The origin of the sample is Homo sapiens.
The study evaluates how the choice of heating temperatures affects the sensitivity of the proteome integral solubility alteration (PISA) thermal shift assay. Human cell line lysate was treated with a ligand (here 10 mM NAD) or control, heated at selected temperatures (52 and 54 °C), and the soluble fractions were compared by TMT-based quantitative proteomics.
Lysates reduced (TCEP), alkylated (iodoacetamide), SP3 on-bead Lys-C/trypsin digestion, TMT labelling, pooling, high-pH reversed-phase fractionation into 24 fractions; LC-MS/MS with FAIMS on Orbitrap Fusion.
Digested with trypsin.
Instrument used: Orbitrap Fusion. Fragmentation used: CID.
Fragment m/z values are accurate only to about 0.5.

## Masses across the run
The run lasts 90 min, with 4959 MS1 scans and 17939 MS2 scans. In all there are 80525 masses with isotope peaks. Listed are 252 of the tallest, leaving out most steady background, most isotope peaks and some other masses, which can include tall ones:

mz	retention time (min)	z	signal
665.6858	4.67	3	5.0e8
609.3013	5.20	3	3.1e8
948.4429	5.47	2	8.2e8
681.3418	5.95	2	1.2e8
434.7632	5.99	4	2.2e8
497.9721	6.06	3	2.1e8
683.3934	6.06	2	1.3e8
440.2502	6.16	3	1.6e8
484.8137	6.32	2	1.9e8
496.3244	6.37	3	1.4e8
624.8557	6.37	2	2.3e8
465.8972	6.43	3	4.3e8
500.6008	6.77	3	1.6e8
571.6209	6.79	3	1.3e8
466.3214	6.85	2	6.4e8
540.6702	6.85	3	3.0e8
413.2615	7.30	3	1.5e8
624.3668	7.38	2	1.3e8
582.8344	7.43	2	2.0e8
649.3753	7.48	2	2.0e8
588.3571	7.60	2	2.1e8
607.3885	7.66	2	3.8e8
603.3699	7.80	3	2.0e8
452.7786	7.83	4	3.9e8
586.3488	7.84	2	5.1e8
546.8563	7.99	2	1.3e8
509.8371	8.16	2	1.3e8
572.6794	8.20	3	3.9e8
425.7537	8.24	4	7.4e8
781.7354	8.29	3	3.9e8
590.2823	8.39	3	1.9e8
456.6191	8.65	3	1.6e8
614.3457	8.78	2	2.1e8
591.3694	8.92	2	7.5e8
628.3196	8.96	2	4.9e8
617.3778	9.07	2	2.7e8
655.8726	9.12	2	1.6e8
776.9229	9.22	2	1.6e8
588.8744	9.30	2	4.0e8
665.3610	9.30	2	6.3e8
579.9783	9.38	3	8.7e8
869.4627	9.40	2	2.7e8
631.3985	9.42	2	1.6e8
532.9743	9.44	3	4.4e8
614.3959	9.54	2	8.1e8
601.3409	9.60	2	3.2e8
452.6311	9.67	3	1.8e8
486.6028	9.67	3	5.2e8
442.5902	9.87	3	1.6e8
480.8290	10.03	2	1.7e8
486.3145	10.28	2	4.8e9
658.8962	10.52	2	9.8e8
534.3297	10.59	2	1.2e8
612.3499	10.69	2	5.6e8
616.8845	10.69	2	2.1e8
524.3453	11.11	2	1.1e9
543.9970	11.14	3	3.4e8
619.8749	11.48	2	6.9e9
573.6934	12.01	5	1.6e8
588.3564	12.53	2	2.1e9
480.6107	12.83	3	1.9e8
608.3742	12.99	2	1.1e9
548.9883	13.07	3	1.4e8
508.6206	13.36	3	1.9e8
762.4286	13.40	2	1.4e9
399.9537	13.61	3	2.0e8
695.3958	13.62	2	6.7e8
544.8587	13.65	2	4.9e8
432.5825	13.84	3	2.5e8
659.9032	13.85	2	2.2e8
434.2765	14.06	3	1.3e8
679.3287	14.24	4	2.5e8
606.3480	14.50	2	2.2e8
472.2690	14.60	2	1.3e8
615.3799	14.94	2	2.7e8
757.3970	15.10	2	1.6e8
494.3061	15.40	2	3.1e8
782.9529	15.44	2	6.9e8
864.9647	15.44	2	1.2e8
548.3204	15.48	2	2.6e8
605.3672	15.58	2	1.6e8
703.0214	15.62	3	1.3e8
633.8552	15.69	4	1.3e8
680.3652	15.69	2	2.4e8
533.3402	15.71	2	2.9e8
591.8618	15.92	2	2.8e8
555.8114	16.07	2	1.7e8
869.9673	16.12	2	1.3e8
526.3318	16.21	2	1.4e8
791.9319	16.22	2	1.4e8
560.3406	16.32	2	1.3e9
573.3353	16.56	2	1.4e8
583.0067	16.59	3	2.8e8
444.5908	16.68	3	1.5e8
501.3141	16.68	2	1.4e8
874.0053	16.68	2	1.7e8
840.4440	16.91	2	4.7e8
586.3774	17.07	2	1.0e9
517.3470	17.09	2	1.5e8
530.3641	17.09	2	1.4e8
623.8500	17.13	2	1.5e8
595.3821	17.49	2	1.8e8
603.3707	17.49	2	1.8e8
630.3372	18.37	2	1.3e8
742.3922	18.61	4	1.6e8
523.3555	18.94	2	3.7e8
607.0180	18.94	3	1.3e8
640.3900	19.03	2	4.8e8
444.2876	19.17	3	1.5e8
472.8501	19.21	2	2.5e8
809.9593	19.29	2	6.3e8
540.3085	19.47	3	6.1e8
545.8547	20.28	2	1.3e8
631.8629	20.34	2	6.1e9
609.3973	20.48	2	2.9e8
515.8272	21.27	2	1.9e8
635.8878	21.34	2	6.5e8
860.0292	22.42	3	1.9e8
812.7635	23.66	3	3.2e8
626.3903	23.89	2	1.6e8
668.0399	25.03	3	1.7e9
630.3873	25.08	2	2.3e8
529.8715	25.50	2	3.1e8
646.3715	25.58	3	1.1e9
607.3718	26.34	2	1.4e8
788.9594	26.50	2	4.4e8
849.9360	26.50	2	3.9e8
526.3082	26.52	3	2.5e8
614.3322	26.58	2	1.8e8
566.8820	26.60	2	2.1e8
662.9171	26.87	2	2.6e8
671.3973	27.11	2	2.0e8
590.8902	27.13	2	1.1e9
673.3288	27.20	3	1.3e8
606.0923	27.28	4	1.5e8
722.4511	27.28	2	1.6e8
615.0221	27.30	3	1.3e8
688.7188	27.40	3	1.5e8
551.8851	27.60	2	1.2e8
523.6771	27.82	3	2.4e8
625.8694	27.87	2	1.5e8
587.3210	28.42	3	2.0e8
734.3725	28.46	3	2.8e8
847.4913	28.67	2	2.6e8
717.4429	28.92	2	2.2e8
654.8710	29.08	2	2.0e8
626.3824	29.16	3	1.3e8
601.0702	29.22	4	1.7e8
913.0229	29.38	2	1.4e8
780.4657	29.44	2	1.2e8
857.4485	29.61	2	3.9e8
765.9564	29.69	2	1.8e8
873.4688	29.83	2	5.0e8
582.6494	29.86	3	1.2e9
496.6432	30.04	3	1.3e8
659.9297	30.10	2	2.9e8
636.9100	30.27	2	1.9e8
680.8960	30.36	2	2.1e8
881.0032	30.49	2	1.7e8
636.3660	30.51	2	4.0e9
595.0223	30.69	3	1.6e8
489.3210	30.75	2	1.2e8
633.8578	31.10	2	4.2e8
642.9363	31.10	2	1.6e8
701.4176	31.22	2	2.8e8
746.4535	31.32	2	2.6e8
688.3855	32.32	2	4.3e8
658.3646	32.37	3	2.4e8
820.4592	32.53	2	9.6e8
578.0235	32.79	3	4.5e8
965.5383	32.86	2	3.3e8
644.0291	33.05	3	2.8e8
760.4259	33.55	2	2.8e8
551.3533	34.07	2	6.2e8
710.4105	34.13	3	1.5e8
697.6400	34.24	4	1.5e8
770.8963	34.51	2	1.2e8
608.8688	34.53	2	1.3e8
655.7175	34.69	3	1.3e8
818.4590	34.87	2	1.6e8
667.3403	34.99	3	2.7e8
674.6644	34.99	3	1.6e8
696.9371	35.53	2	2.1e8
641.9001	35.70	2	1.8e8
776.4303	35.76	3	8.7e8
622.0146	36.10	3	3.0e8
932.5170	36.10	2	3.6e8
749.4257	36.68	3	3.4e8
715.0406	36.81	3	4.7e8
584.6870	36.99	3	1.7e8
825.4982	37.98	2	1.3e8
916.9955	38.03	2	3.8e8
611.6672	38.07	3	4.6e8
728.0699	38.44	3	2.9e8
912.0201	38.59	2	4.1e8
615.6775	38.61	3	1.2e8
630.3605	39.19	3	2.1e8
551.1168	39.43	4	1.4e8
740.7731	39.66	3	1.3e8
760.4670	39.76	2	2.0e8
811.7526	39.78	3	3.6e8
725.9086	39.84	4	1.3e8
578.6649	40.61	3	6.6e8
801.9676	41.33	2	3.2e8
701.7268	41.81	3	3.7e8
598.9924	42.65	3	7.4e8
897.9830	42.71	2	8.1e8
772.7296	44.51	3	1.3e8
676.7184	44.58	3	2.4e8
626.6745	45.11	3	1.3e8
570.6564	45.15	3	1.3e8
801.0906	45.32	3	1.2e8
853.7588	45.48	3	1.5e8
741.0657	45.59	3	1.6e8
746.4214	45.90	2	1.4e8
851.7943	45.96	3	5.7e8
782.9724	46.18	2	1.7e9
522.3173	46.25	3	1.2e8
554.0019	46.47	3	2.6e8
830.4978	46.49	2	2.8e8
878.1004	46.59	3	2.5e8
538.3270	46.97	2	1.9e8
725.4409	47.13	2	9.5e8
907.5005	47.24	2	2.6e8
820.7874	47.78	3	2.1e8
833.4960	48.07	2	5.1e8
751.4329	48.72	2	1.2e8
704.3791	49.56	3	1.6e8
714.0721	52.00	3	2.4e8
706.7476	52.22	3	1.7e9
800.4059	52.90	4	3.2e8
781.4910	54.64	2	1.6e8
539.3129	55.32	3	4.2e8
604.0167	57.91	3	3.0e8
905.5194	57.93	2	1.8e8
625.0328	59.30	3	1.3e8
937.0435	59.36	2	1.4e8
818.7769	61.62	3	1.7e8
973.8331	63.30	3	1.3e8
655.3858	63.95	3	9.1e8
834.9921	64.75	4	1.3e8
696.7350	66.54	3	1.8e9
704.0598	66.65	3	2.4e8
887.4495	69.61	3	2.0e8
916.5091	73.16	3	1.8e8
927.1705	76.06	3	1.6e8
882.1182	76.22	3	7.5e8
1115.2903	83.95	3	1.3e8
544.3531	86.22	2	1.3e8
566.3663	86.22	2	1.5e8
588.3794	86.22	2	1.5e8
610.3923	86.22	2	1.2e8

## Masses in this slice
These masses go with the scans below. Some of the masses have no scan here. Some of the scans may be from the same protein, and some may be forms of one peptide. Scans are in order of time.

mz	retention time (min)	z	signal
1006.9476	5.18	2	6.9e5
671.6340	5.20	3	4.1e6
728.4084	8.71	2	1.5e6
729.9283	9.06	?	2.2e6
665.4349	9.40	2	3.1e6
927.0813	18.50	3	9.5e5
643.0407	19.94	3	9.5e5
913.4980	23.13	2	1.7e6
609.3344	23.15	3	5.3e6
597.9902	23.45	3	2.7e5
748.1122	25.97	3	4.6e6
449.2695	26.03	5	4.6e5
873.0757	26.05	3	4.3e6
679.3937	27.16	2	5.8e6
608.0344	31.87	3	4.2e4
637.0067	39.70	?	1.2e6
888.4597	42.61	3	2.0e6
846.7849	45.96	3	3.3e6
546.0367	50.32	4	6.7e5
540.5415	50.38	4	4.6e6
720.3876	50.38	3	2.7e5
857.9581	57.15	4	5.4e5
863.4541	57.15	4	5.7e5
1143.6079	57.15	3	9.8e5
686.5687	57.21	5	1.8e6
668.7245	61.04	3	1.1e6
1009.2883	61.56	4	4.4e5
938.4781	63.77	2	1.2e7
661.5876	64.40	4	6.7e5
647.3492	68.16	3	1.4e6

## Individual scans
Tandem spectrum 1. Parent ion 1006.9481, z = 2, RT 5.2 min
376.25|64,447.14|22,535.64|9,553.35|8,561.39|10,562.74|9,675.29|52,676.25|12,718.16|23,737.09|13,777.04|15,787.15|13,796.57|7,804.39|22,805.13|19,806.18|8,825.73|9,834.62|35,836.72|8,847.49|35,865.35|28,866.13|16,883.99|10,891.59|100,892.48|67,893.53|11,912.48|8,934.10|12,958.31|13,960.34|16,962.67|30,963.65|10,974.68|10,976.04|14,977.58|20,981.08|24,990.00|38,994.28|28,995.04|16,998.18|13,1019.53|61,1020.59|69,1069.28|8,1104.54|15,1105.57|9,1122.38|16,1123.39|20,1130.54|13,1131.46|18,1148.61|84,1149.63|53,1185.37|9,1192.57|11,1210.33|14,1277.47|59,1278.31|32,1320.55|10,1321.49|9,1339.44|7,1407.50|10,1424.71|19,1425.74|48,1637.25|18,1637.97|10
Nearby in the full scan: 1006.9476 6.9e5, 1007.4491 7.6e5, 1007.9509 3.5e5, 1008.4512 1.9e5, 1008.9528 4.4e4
First choice: TEDGGEFEEGASENNAK[TMT6plex]
Estimated confidence: confident, 99%
Competing matches: -
Protein: 17S U2 SnRNP complex component HTATSF1 (HTATSF1, O43719)
Peak identities: 376.25 y1, 447.14 y2, 561.39 y3, 675.29 y4, 676.25 y4 iso1, 718.16 b7-18, 804.39 y5, 834.62 y14^2, 865.35 b8, 891.59 y6, 892.48 y6 iso1, 962.67 y7, 963.65 y7 iso1, 994.28 b9, 998.18 precursor-18^2, 1019.53 y8, 1104.54 b11-18, 1105.57 b11-18 iso1, 1122.38 b11, 1130.54 y9-18, 1131.46 y9-17, 1148.61 y9, 1149.63 y9 iso1, 1277.47 y10, 1278.31 y10 iso1, 1320.55 b13-18, 1321.49 b13-18 iso1, 1424.71 y11

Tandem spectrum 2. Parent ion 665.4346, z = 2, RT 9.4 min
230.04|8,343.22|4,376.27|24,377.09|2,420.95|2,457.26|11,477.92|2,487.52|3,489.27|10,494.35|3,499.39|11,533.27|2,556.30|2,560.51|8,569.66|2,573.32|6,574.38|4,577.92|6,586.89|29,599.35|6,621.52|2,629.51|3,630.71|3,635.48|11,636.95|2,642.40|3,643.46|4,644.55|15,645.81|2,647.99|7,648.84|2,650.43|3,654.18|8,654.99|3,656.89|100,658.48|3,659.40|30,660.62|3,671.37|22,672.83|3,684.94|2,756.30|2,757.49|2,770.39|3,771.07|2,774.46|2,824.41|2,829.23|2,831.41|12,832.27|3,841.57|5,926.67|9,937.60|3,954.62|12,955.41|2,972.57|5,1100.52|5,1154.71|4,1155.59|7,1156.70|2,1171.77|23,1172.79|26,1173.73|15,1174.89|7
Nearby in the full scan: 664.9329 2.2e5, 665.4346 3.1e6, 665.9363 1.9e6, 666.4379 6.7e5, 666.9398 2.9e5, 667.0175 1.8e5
First choice: [TMT6plex]-LRGDVAIK[TMT6plex]
Estimated confidence: confident, 99%
Competing matches: -
Protein: Arfaptin-2 (ARFIP2, P53365)
Peak identities: 343.22 b1, 376.27 y1, 377.09 y1 iso1, 489.27 y2, 494.35 y7^2, 499.39 b2, 556.30 b3, 560.51 y3, 642.40 y4-17, 643.46 a4, 656.89 precursor-18^2, 659.40 y4, 671.37 b4, 770.39 b5, 774.46 y5, 824.41 b6-17, 831.41 y6, 832.27 y6 iso1, 841.57 b6, 926.67 a7, 937.60 b7-17, 954.62 b7

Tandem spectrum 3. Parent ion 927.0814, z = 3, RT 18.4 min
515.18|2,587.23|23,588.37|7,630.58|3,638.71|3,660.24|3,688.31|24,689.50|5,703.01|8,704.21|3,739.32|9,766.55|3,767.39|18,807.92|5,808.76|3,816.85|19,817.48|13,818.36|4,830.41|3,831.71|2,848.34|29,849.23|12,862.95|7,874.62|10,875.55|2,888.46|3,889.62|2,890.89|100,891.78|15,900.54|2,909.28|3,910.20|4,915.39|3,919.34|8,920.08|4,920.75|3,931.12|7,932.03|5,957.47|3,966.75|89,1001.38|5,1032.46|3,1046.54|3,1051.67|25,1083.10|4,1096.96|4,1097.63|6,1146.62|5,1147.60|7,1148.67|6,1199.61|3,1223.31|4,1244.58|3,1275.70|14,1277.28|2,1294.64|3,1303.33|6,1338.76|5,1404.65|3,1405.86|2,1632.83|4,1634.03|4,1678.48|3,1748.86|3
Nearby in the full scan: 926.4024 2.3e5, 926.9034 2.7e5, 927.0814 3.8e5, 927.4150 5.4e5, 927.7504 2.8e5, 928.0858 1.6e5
First choice: [TMT6plex]-AAEEEEEEEEEVDLAC[Carbamidomethyl]TPTDVR
Estimated confidence: confident, 99%
Competing matches: -
Protein: G1/S-specific cyclin-D1 (CCND1, P24385)
Peak identities: 587.23 y5, 588.37 y5 iso1, 688.31 y6, 689.50 y6 iso1, 703.01 b10^2, 767.39 b11^2, 816.85 b12^2, 817.48 y14^2, 830.41 y7-18, 848.34 y7, 849.23 y7 iso1, 874.62 b13^2, 888.46 b6, 919.34 y8, 957.47 b15-18^2, 966.75 b15^2, 1032.46 y9, 1046.54 b16^2, 1096.96 b17^2, 1147.60 y10, 1148.67 y10 iso1, 1244.58 b20-18^2, 1404.65 b10

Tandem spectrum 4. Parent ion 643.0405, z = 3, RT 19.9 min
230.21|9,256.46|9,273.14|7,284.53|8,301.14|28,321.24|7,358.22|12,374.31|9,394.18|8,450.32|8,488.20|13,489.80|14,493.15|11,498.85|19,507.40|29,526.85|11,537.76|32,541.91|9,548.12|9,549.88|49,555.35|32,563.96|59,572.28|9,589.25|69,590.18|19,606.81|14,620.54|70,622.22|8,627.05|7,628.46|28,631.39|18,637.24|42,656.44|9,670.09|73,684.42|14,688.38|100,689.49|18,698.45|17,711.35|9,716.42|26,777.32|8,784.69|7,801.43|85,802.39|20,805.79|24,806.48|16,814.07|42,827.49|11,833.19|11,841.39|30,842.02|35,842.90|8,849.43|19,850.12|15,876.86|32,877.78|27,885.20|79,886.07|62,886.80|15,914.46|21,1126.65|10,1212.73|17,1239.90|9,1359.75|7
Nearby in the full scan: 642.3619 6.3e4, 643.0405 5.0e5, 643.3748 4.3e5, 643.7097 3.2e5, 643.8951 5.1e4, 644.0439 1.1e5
First choice: [TMT6plex]-APR[Methyl]FPSNIIVTNGAAR
Estimated confidence: fairly confident, 85%
Competing matches: something else (doubtful, 15%)
Protein: Proline and serine-rich protein 2 (PROSER2, Q86WR7)
Peak identities: 273.14 a1, 301.14 b1, 358.22 b4^2, 374.31 y4, 450.32 b6^2, 488.20 y5, 507.40 b7^2, 563.96 b8^2, 572.28 y6-17, 589.25 y6, 590.18 y6 iso1, 606.81 y12^2, 620.54 b9^2, 637.24 precursor-18^3, 670.09 b10^2, 688.38 y7, 689.49 y7 iso1, 698.45 b4-17, 711.35 b11-18^2, 777.32 b12^2, 801.43 y8, 802.39 y8 iso1, 814.07 y15^2, 841.39 b14^2, 876.86 b15^2, 914.46 y9, 1126.65 b8, 1212.73 y12, 1359.75 y13

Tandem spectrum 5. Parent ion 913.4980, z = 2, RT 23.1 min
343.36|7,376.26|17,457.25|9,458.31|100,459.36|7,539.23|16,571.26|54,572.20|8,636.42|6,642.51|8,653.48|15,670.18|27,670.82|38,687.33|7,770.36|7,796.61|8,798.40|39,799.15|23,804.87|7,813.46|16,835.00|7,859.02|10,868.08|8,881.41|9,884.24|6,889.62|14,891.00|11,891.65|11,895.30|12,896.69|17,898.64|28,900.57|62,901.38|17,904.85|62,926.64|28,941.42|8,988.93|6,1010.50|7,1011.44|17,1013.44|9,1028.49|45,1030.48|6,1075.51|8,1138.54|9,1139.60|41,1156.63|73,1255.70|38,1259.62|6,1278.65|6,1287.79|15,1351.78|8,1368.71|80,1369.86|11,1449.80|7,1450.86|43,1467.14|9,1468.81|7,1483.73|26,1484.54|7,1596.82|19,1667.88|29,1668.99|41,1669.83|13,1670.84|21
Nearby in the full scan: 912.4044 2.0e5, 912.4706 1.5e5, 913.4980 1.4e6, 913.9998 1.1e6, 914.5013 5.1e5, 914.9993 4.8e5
First choice: [TMT6plex]-LDLVQQSC[Carbamidomethyl]NYK[TMT6plex]
Estimated confidence: confident, 99%
Competing matches: -
Protein: NHP2-like protein 1 (SNU13, P55769)
Peak identities: 343.36 b1, 376.26 y1, 458.31 b2, 459.36 b2 iso1, 539.23 y2, 571.26 b3, 572.20 b3 iso1, 636.42 y3-17, 642.51 a4, 653.48 y3, 670.18 b4, 798.40 b5, 813.46 y4, 898.64 a6, 900.57 y5, 901.38 y5 iso1, 904.85 precursor-18^2, 926.64 b6, 1010.50 y6-18, 1011.44 y6-17, 1013.44 b7, 1028.49 y6, 1138.54 y7-18, 1139.60 y7-17, 1156.63 y7, 1255.70 y8, 1259.62 a9, 1287.79 b9, 1351.78 y9-17, 1368.71 y9, 1369.86 y9 iso1, 1450.86 b10, 1483.73 y10, 1484.54 y10 iso1

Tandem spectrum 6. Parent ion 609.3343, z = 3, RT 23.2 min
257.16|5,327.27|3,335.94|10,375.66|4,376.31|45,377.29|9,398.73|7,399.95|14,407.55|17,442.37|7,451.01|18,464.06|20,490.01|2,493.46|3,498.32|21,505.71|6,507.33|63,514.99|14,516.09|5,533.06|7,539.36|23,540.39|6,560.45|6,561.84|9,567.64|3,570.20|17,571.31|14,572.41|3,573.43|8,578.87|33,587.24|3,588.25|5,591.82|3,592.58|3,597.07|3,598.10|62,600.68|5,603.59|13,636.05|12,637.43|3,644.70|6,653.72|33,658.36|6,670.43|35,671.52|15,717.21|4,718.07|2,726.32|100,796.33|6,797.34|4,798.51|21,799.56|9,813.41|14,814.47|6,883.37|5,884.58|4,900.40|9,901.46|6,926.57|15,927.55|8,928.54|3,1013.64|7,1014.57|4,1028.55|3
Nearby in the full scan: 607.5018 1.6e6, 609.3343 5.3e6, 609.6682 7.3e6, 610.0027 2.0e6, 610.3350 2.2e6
Same neutral mass as scan 5, at another charge and at about the same time. The peaks in common include that scan's b5, b6, b7, y1, y2, y4, y5 and y6.
First choice: [TMT6plex]-LDLVQQSC[Carbamidomethyl]NYK[TMT6plex]
Estimated confidence: confident, 99%
Competing matches: -
Protein: NHP2-like protein 1 (SNU13, P55769)
Peak identities: 335.94 b4^2, 376.31 y1, 377.29 y1 iso1, 399.95 b5^2, 451.01 y5^2, 464.06 b6^2, 498.32 b7-18^2, 507.33 b7^2, 514.99 y6^2, 539.36 y2, 540.39 y2 iso1, 578.87 y7^2, 603.59 precursor-18^3, 670.43 b4, 671.52 b4 iso1, 726.32 b10^2, 798.51 b5, 799.56 b5 iso1, 813.41 y4, 814.47 y4 iso1, 900.40 y5, 901.46 y5 iso1, 926.57 b6, 927.55 b6 iso1, 1013.64 b7, 1014.57 b7 iso1, 1028.55 y6

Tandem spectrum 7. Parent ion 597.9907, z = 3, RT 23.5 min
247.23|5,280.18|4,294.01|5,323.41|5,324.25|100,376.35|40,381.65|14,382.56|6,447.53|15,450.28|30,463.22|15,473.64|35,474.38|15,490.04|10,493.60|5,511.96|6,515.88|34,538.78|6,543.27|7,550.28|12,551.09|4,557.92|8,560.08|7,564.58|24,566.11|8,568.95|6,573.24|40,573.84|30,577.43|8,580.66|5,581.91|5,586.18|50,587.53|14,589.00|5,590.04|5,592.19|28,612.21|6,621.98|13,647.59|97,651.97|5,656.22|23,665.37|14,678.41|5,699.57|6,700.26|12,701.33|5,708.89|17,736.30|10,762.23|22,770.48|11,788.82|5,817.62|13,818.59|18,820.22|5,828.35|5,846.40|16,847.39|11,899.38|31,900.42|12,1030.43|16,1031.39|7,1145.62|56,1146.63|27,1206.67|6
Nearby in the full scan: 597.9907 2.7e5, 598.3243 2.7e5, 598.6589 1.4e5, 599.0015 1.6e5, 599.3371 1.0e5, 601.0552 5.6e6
First choice: [TMT6plex]-ALELNEMDPSSK[TMT6plex]
Estimated confidence: confident, 99%
Competing matches: -
Protein: Oxysterol-binding protein-related protein 3 (OSBPL3, Q9H4L5)
Peak identities: 324.25 y4^2, 376.35 y1, 381.65 y5^2, 447.53 y6^2, 450.28 b6^2, 463.22 y2, 511.96 y7^2, 515.88 b7^2, 543.27 b3, 550.28 y3, 551.09 y3 iso1, 568.95 y8^2, 573.24 b8^2, 592.19 precursor-18^3, 621.98 b9^2, 647.59 y4, 656.22 b4 or b10-18^2, 665.37 b10^2, 708.89 b11^2, 762.23 y5, 770.48 b5, 899.38 b6, 900.42 b6 iso1, 1030.43 b7, 1031.39 b7 iso1, 1145.62 b8, 1146.63 b8 iso1

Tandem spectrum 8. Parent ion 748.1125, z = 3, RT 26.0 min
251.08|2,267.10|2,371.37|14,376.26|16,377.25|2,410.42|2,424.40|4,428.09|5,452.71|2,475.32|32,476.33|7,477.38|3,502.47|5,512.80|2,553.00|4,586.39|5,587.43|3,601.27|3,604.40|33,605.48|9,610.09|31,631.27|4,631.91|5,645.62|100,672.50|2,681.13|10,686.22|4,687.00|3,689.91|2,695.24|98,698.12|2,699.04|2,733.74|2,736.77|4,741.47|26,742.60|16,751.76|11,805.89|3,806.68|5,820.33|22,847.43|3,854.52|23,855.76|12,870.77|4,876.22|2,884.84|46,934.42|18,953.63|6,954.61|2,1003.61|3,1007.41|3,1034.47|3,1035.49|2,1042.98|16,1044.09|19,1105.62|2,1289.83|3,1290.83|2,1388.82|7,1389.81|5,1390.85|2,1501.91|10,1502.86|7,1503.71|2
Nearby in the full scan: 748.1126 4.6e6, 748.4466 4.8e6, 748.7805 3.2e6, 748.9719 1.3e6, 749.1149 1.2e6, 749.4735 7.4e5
First choice: [TMT6plex]-K[TMT6plex]MEGVTNAVLHEVK[TMT6plex]
Estimated confidence: confident, 99%
Competing matches: -
Protein: Alpha-ketoglutarate-dependent dioxygenase FTO (FTO, Q9C0B1)
Peak identities: 371.37 y4^2, 376.26 y1, 377.25 y1 iso1, 424.40 b3^2, 475.32 y2, 476.33 y2 iso1, 502.47 b5^2, 512.80 y7^2, 586.39 y3-18, 604.40 y3, 605.48 y3 iso1, 610.09 b7^2, 645.62 b8^2, 695.24 b9^2, 741.47 y4, 742.60 y4 iso1, 751.76 b10^2, 820.33 b11^2, 847.43 b3, 854.52 y5, 884.84 b12^2, 934.42 b13^2, 953.63 y6, 954.61 y6 iso1, 1003.61 b5, 1289.83 b8, 1290.83 b8 iso1, 1388.82 b9, 1389.81 b9 iso1, 1501.91 b10, 1502.86 b10 iso1

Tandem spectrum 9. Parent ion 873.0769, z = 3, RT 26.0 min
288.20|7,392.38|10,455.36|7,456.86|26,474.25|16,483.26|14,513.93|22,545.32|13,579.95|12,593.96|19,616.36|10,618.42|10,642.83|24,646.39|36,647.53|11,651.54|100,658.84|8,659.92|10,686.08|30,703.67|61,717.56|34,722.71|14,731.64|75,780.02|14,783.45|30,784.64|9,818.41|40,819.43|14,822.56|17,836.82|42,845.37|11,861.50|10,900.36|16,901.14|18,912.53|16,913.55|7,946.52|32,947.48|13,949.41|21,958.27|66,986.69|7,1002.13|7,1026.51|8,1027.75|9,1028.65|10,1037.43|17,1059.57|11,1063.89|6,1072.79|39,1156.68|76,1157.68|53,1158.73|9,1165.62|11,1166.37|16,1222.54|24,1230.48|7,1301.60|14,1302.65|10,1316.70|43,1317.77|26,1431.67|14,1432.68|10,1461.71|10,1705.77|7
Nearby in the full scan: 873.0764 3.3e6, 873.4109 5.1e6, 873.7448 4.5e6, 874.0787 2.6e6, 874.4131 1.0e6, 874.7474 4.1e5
First choice: [TMT6plex]-GPVYHENC[Carbamidomethyl]DC[Carbamidomethyl]PLQDSAAWLR
Estimated confidence: confident, 99%
Competing matches: -
Protein: Protein O-glucosyltransferase 2 (POGLUT2, Q6UW63)
Peak identities: 288.20 y2, 392.38 b5^2, 455.36 a3, 456.86 b6^2, 474.25 y3, 483.26 b3, 513.93 b7^2, 545.32 y4, 593.96 b8^2, 616.36 y5, 618.42 a4, 646.39 b4, 647.53 b4 iso1, 651.54 b9^2, 658.84 y11^2, 731.64 b10^2, 780.02 b11^2, 783.45 b5, 784.64 b5 iso1, 818.41 y7, 819.43 y7 iso1, 836.82 b12^2, 900.36 b13^2, 912.53 b6, 913.55 b6 iso1, 946.52 y8, 947.48 y8 iso1, 949.41 b14-17^2 or b14-18^2, 958.27 b14^2, 986.69 y16^2, 1026.51 b7, 1037.43 b16^2, 1059.57 y9, 1072.79 b17^2, 1156.68 y10, 1157.68 y10 iso1, 1165.62 b18^2, 1166.37 y19^2, 1222.54 b19^2, 1301.60 b9, 1302.65 b9 iso1, 1316.70 y11, 1317.77 y11 iso1, 1431.67 y12, 1432.68 y12 iso1, 1461.71 b10, 1705.77 y14

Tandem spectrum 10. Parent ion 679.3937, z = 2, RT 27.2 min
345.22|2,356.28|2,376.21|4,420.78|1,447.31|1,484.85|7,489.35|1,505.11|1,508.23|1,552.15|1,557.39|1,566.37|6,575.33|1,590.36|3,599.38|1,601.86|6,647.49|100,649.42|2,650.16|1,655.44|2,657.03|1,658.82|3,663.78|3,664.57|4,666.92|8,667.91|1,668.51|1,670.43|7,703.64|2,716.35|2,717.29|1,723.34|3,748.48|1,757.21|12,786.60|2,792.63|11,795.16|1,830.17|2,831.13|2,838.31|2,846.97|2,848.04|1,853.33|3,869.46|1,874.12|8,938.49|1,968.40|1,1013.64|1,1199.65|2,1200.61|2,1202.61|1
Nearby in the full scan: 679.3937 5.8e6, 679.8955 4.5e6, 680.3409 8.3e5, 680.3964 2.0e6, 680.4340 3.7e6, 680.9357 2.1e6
First choice: [TMT6plex]-DYM[Oxidation]ITLK[TMT6plex]
Estimated confidence: fairly confident, 90%
Competing matches: -
Protein: Kit ligand (KITLG, P21583)
Peak identities: 345.22 b1, 376.21 y1, 590.36 y3, 655.44 b3, 670.43 precursor-18^2

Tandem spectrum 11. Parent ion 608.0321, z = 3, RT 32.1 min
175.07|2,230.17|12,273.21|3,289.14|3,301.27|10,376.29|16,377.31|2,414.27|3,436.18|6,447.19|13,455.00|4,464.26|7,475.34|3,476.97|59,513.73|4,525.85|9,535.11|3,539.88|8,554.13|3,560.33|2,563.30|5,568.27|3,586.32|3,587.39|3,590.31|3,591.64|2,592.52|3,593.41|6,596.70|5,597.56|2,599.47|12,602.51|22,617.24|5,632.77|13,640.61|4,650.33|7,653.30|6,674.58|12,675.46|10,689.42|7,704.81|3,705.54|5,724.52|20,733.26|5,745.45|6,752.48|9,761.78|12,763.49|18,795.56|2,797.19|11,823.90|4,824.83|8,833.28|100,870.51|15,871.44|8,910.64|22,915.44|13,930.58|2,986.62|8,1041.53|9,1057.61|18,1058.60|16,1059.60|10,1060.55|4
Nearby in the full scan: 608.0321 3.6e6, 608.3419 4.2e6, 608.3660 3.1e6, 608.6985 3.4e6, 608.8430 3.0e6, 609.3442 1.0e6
First choice: [TMT6plex]-ALVQNDTLLQVK[TMT6plex] + a sodium ion in place of a proton (+21.982 Da) (site open)
Estimated confidence: tentative, 40%
Competing matches: something else (tentative, 60%)
Protein: Histone H1.10 (H1-10, Q92522), if the peptide is right
Peak identities: 273.21 a1, 301.27 b1, 376.29 y1, 377.31 y1 iso1, 414.27 b2, 447.19 b6^2, 475.34 y2, 674.58 b10^2, 704.81 y10^2, 752.48 y11-18^2, 761.78 y11^2, 930.58 y6

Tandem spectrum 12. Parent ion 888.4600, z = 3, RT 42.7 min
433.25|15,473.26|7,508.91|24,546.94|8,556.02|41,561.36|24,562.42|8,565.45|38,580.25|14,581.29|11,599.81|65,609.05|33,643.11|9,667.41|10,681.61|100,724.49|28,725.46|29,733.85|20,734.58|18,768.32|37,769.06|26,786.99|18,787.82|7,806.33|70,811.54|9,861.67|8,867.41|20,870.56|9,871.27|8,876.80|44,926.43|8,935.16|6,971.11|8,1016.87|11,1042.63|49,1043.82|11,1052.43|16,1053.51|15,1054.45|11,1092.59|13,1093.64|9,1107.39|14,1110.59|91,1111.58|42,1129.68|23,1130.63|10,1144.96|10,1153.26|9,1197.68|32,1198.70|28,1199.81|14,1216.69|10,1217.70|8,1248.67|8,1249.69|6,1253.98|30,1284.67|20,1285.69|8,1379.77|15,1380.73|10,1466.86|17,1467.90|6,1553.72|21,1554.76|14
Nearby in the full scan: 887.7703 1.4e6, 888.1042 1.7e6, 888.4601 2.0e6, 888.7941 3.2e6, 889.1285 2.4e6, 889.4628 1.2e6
First choice: [TMT6plex]-INPIYDALSYSSPSDSYQGK[TMT6plex]
Estimated confidence: confident, 99%
Competing matches: -
Protein: Nectin-2 (NECTIN2, Q92692)
Peak identities: 433.25 y2, 473.26 b6^2, 556.02 y8^2, 561.36 y3, 562.42 y3 iso1, 565.45 b8^2, 609.05 b9^2, 643.11 y10^2, 667.41 b4, 681.61 b10-18^2, 724.49 y4, 733.85 b11^2, 768.32 y12^2 or b12-18^2, 811.54 y5, 926.43 y6, 1052.43 b17^2, 1092.59 y8-18, 1093.64 y8-18 iso1, 1110.59 y8, 1111.58 y8 iso1, 1129.68 b8, 1130.63 b8 iso1, 1144.96 b19^2, 1197.68 y9, 1216.69 b9, 1217.70 b9 iso1, 1284.67 y10, 1285.69 y10 iso1, 1379.77 b10, 1380.73 b10 iso1, 1466.86 b11, 1467.90 b11 iso1, 1553.72 b12, 1554.76 b12 iso1

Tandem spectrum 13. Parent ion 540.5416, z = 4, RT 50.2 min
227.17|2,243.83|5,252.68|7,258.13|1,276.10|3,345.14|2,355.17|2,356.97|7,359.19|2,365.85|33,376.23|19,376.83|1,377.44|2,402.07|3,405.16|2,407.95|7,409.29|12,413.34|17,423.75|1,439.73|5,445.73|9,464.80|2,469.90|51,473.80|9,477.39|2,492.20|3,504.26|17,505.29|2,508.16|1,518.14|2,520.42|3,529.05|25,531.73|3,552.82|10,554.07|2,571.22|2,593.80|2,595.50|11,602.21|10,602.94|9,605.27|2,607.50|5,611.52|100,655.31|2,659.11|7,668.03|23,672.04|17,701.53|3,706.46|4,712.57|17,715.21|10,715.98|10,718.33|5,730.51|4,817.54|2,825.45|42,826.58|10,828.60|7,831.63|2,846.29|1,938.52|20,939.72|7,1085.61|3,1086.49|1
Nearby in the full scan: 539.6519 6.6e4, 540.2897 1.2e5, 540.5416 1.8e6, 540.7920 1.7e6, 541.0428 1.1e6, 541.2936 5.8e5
First choice: [TMT6plex]-DYFGLLFQESPEQK[TMT6plex]
Estimated confidence: confident, 99%
Competing matches: -
Protein: Band 4.1-like protein 2 (EPB41L2, O43491)
Peak identities: 252.68 y2^2, 345.14 b1, 359.19 y1-17, 365.85 y4^2, 376.23 y1, 409.29 y5^2, 413.34 b5^2, 469.90 b6^2, 473.80 y6^2, 504.26 y2, 505.29 y2 iso1, 529.05 y7-18^2, 607.50 b8^2, 611.52 y8^2, 655.31 b3, 668.03 y9^2, 672.04 b9^2, 706.46 b10-18^2, 712.57 b4 or y4-18, 715.21 b10^2 or y10-18^2, 730.51 y4, 825.45 b5, 828.60 b12^2, 938.52 b6, 939.72 b6 iso1, 1085.61 b7, 1086.49 b7 iso1

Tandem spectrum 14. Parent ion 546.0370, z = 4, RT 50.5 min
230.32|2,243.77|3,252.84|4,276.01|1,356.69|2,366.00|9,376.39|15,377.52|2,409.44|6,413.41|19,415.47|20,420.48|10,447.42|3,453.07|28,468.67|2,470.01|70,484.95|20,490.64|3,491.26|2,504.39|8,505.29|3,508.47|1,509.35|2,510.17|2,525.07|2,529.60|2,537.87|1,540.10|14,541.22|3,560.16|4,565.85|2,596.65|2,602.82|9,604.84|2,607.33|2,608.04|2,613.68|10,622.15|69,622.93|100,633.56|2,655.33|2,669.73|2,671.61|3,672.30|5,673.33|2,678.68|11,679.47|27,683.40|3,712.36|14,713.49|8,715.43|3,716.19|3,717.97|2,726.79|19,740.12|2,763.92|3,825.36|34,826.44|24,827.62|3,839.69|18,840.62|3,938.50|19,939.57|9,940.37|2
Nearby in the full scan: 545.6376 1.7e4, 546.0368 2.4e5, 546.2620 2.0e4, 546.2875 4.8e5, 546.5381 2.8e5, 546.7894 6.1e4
First choice: not identified

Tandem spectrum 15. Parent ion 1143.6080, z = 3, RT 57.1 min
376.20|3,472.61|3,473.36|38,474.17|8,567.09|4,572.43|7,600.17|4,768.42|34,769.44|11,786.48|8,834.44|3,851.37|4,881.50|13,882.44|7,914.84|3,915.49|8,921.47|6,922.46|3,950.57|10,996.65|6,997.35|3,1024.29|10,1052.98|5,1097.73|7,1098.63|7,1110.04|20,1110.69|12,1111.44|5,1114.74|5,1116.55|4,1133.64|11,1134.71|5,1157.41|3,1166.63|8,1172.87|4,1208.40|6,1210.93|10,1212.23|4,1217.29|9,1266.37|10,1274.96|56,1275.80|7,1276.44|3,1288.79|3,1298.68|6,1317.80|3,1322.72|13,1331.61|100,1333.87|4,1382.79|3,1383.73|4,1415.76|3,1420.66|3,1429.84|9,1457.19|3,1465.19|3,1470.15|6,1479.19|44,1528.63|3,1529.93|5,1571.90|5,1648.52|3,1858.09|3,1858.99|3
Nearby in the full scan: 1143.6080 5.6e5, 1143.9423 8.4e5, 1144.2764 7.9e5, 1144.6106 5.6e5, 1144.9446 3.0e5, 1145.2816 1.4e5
First choice: [TMT6plex]-NGAAGPHSPDPLLDEQAFGDLTDLPVVPK[TMT6plex]
Estimated confidence: confident, 99%
Competing matches: -
Protein: Cdc42 effector protein 4 (CDC42EP4, Q9H3Q1)
Peak identities: 376.20 y1, 473.36 y2, 474.17 y2 iso1, 572.43 y3, 600.17 b5, 768.42 y5, 769.44 y5 iso1, 786.48 b14^2, 834.44 b7, 881.50 y6, 882.44 y6 iso1, 921.47 b8, 922.46 b8 iso1, 950.57 b17^2, 996.65 y7, 1024.29 b18^2, 1097.73 y8, 1110.04 b20^2, 1116.55 b10-17, 1133.64 b10, 1134.71 b10 iso1, 1166.63 b21^2, 1210.93 y9, 1217.29 b22^2, 1274.96 b23^2, 1331.61 b24^2, 1382.79 y11, 1479.19 y26^2 or b27^2, 1529.93 y12, 1571.90 b14, 1858.09 y15, 1858.99 y15 iso1

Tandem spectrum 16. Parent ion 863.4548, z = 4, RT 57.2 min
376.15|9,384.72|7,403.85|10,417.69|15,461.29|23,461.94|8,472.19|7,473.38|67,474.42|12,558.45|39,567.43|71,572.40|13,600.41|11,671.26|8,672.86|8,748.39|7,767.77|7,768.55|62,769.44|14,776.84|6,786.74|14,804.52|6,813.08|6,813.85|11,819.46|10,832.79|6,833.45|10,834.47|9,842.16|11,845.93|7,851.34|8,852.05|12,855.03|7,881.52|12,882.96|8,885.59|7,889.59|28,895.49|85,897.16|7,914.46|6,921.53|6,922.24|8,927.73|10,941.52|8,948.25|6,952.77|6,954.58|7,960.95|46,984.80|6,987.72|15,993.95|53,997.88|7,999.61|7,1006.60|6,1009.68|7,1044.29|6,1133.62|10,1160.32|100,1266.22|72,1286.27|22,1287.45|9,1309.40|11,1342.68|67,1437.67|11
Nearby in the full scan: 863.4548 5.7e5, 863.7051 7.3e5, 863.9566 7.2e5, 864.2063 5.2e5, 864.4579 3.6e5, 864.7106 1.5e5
Compared with scan 15, the neutral mass is about 21.99 Da heavier. Shared peaks include scan 15's b5, b8, b10, b14^2, y2, y3, y5 and y6.
First choice: [TMT6plex]-NGAAGPHSPDPLLDEQAFGDLTDLPVVPK[TMT6plex] + a sodium ion in place of a proton (+21.982 Da) (site open)
Estimated confidence: fairly confident, 90%
Competing matches: -
Protein: Cdc42 effector protein 4 (CDC42EP4, Q9H3Q1)
Peak identities: 384.72 y5^2, 417.69 b7^2, 461.29 b8^2, 472.19 b3, 473.38 y2, 474.42 y2 iso1, 567.43 b10^2, 572.40 y3, 600.41 b5, 768.55 y5, 769.44 y5 iso1, 786.74 b14^2, 842.16 b15-18^2, 881.52 y6, 921.53 b8, 941.52 b17-18^2, 993.95 y26^3, 1133.62 b10, 1309.40 y22^2

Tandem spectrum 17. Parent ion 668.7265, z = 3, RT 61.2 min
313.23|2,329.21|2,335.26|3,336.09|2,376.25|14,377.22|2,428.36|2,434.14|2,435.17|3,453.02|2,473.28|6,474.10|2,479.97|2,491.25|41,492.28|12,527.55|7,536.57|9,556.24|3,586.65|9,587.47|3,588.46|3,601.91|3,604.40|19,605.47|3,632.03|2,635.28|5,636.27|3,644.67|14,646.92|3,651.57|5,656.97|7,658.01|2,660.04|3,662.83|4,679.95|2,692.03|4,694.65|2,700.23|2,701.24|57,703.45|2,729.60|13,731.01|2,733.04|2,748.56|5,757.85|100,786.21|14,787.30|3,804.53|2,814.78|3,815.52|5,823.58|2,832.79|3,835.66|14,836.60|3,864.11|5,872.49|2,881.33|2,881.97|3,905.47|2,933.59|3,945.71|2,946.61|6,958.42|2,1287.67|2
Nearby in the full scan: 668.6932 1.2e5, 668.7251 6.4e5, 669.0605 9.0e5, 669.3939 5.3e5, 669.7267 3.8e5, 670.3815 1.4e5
First choice: [TMT6plex]-VVQLSDSLTDLLDK[TMT6plex]
Estimated confidence: confident, 99%
Competing matches: -
Protein: Kit ligand (KITLG, P21583)
Peak identities: 329.21 b1, 376.25 y1, 377.22 y1 iso1, 428.36 b2, 473.28 y2-18, 474.10 y2-18 iso1, 479.97 b7^2, 491.25 y2, 492.28 y2 iso1, 536.57 b8^2, 556.24 b3, 586.65 b9^2, 604.40 y3, 605.47 y3 iso1, 644.67 b10^2, 701.24 b11^2, 757.85 b12^2, 933.59 y6, 958.42 b7, 1287.67 b10

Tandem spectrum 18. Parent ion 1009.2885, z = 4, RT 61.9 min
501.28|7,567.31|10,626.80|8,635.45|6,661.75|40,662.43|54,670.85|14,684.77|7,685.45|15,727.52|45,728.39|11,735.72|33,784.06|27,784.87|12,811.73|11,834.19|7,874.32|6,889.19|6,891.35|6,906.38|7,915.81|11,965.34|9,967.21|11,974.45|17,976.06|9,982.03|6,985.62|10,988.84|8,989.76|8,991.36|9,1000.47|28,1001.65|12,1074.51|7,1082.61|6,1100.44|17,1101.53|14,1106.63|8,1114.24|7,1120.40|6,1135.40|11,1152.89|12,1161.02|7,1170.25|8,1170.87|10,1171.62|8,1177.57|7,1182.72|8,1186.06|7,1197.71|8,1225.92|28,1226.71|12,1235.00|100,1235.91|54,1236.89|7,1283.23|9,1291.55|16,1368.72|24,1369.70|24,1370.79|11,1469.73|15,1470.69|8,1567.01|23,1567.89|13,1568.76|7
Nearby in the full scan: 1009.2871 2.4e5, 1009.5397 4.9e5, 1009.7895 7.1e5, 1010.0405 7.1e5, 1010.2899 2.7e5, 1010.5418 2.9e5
First choice: [TMT6plex]-AMQAAGQIPATALLPTM[Oxidation]TPDGLAVTPTPVPVVGSQMTR
Estimated confidence: fairly confident, 90%
Competing matches: -
Protein: Splicing factor U2AF 65 kDa subunit (U2AF2, P26368)
Peak identities: 670.85 b12^2, 684.77 y13^2, 727.52 b13^2, 735.72 y14^2, 784.06 b14^2, 974.45 y9, 1000.47 b8, 1001.65 b8 iso1, 1135.40 y22^2, 1186.06 y23^2, 1235.00 y24^2, 1283.23 b24^2, 1291.55 y25^2, 1368.72 y13, 1369.70 y13 iso1, 1469.73 y14, 1470.69 y14 iso1

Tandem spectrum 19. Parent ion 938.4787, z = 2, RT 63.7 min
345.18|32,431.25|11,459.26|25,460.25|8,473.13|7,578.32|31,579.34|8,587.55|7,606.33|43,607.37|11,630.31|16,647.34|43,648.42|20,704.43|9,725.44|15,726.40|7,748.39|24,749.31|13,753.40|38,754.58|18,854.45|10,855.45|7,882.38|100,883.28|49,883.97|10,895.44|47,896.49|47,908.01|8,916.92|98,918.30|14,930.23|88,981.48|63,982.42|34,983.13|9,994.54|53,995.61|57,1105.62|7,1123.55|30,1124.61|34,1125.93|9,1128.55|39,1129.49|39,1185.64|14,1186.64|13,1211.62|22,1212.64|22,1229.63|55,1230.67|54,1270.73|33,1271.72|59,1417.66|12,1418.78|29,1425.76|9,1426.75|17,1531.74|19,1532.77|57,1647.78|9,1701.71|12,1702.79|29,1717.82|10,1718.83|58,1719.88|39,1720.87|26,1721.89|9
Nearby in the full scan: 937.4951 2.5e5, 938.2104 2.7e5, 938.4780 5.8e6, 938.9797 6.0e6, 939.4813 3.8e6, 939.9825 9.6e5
First choice: [TMT6plex]-DNFFEVFTPVFER
Estimated confidence: confident, 99%
Competing matches: -
Protein: DnaJ homolog subfamily C member 2 (DNAJC2, Q99543)
Peak identities: 345.18 b1, 431.25 a2, 459.26 b2, 460.25 b2 iso1, 578.32 a3, 606.33 b3, 607.37 b3 iso1, 630.31 y5-17, 647.34 y5, 648.42 y5 iso1, 725.44 a4, 748.39 y6, 749.31 y6 iso1, 753.40 b4, 754.58 b4 iso1, 854.45 a5, 882.38 b5, 883.28 b5 iso1, 895.44 y7, 981.48 b6, 982.42 b6 iso1, 994.54 y8, 1105.62 y9-18, 1123.55 y9, 1128.55 b7, 1211.62 b8-18, 1212.64 b8-17, 1229.63 b8, 1230.67 b8 iso1, 1270.73 y10, 1417.66 y11, 1425.76 b10, 1531.74 y12, 1701.71 b12

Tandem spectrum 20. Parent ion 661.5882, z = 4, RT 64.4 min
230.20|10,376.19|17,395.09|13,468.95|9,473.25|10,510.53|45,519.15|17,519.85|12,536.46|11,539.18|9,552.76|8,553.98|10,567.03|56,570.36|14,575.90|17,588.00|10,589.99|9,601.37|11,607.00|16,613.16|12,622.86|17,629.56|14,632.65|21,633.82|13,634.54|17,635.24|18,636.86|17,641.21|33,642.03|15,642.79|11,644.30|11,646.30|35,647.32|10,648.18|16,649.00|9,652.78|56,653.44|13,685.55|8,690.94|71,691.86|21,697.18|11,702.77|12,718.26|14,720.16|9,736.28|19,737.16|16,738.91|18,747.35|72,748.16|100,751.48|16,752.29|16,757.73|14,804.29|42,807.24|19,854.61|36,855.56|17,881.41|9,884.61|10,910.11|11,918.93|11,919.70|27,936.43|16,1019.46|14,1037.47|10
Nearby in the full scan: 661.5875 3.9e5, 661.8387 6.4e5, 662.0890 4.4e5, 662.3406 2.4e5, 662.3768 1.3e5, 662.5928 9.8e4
First choice: [TMT6plex]-EFETAETLLNSEVHM[Oxidation]LLEHR
Estimated confidence: confident, 99%
Competing matches: -
Protein: DNA-directed RNA polymerase II subunit RPB4 (POLR2D, O15514)
Peak identities: 635.24 b3, 690.94 y11^2, 718.26 b4-18, 736.28 b4, 747.35 y12^2, 804.29 y13^2, 807.24 b5, 854.61 y14^2, 918.93 y15^2, 936.43 b6, 1019.46 b7-18, 1037.47 b7

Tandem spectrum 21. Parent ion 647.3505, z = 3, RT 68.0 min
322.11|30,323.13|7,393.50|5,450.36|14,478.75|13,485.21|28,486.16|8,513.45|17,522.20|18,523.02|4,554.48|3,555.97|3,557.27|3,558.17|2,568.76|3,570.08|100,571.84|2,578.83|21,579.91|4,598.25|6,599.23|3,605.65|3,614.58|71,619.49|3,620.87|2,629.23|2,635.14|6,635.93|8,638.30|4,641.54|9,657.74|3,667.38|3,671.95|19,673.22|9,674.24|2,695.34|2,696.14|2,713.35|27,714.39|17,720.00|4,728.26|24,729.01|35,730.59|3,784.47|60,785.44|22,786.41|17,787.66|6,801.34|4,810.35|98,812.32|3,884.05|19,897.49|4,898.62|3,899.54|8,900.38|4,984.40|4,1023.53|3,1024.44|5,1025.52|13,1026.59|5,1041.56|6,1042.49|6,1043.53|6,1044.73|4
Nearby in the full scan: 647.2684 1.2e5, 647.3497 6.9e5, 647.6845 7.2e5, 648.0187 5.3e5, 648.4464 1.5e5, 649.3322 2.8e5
First choice: [TMT6plex]-DNVDLLGSLADLYFR
Estimated confidence: confident, 99%
Competing matches: -
Protein: Anaphase-promoting complex subunit 7 (ANAPC7, Q9UJX3)
Peak identities: 322.11 y2, 450.36 b6^2, 478.75 b7^2, 485.21 y3, 486.16 y3 iso1, 513.45 b8-18^2, 522.20 b8^2, 570.08 b9-18^2, 578.83 b9^2, 598.25 y4, 599.23 y4 iso1, 614.58 b10^2, 641.54 precursor-18^3, 671.95 b11^2, 673.22 b4, 674.24 b4 iso1, 695.34 y5-18, 713.35 y5, 728.26 b12^2, 784.47 y6, 785.44 y6 iso1, 810.35 b13^2, 897.49 y7, 899.54 b6, 900.38 b6 iso1, 1023.53 y9-18, 1025.52 b8-18, 1026.59 b8-18 iso1, 1041.56 y9, 1043.53 b8, 1044.73 b8 iso1

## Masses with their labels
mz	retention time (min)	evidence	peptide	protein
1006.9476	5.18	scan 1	TEDGGEFEEGASENNAK[TMT6plex]	HTATSF1
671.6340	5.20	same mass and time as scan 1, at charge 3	TEDGGEFEEGASENNAK[TMT6plex]	HTATSF1
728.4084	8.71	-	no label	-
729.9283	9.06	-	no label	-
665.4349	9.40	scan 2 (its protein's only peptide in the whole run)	[TMT6plex]-LRGDVAIK[TMT6plex]	ARFIP2 (rests on one peptide)
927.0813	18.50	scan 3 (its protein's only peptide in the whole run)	[TMT6plex]-AAEEEEEEEEEVDLAC[Carbamidomethyl]TPTDVR	CCND1 (rests on one peptide)
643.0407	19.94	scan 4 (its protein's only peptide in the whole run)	[TMT6plex]-APR[Methyl]FPSNIIVTNGAAR	PROSER2 (rests on one peptide)
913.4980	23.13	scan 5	[TMT6plex]-LDLVQQSC[Carbamidomethyl]NYK[TMT6plex]	SNU13
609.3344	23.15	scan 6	[TMT6plex]-LDLVQQSC[Carbamidomethyl]NYK[TMT6plex]	SNU13
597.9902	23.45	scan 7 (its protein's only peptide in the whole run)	[TMT6plex]-ALELNEMDPSSK[TMT6plex]	OSBPL3 (rests on one peptide)
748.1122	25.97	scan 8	[TMT6plex]-K[TMT6plex]MEGVTNAVLHEVK[TMT6plex]	FTO
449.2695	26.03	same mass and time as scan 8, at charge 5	[TMT6plex]-K[TMT6plex]MEGVTNAVLHEVK[TMT6plex]	FTO
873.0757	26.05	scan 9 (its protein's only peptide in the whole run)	[TMT6plex]-GPVYHENC[Carbamidomethyl]DC[Carbamidomethyl]PLQDSAAWLR	POGLUT2 (rests on one peptide)
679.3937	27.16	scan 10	[TMT6plex]-DYM[Oxidation]ITLK[TMT6plex]	KITLG
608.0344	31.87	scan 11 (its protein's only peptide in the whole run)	[TMT6plex]-ALVQNDTLLQVK[TMT6plex] + a sodium ion in place of a proton (+21.982 Da) (site open) (only a guess)	H1-10, if the peptide is right (rests on one peptide)
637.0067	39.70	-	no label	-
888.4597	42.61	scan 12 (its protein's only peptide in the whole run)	[TMT6plex]-INPIYDALSYSSPSDSYQGK[TMT6plex]	NECTIN2 (rests on one peptide)
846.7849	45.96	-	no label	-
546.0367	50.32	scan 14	no label	-
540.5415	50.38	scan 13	[TMT6plex]-DYFGLLFQESPEQK[TMT6plex]	EPB41L2
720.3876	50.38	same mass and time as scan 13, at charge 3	[TMT6plex]-DYFGLLFQESPEQK[TMT6plex]	EPB41L2
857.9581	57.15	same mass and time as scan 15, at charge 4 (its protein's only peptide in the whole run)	[TMT6plex]-NGAAGPHSPDPLLDEQAFGDLTDLPVVPK[TMT6plex]	CDC42EP4 (rests on one peptide)
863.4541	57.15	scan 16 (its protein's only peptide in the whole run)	[TMT6plex]-NGAAGPHSPDPLLDEQAFGDLTDLPVVPK[TMT6plex] + a sodium ion in place of a proton (+21.982 Da) (site open)	CDC42EP4 (rests on one peptide)
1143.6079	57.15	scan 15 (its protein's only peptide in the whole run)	[TMT6plex]-NGAAGPHSPDPLLDEQAFGDLTDLPVVPK[TMT6plex]	CDC42EP4 (rests on one peptide)
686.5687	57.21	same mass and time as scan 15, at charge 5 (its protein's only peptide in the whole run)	[TMT6plex]-NGAAGPHSPDPLLDEQAFGDLTDLPVVPK[TMT6plex]	CDC42EP4 (rests on one peptide)
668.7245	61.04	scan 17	[TMT6plex]-VVQLSDSLTDLLDK[TMT6plex]	KITLG
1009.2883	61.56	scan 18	[TMT6plex]-AMQAAGQIPATALLPTM[Oxidation]TPDGLAVTPTPVPVVGSQMTR	U2AF2
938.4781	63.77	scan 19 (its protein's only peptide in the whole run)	[TMT6plex]-DNFFEVFTPVFER	DNAJC2 (rests on one peptide)
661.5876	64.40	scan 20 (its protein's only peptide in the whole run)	[TMT6plex]-EFETAETLLNSEVHM[Oxidation]LLEHR	POLR2D (rests on one peptide)
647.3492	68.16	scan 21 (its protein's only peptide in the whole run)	[TMT6plex]-DNVDLLGSLADLYFR	ANAPC7 (rests on one peptide)

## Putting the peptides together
- Scans 10 and 17: 2 peptides of Kit ligand (KITLG, P21583). These scans cover residues 50-56 and 74-87 of its 273 residues.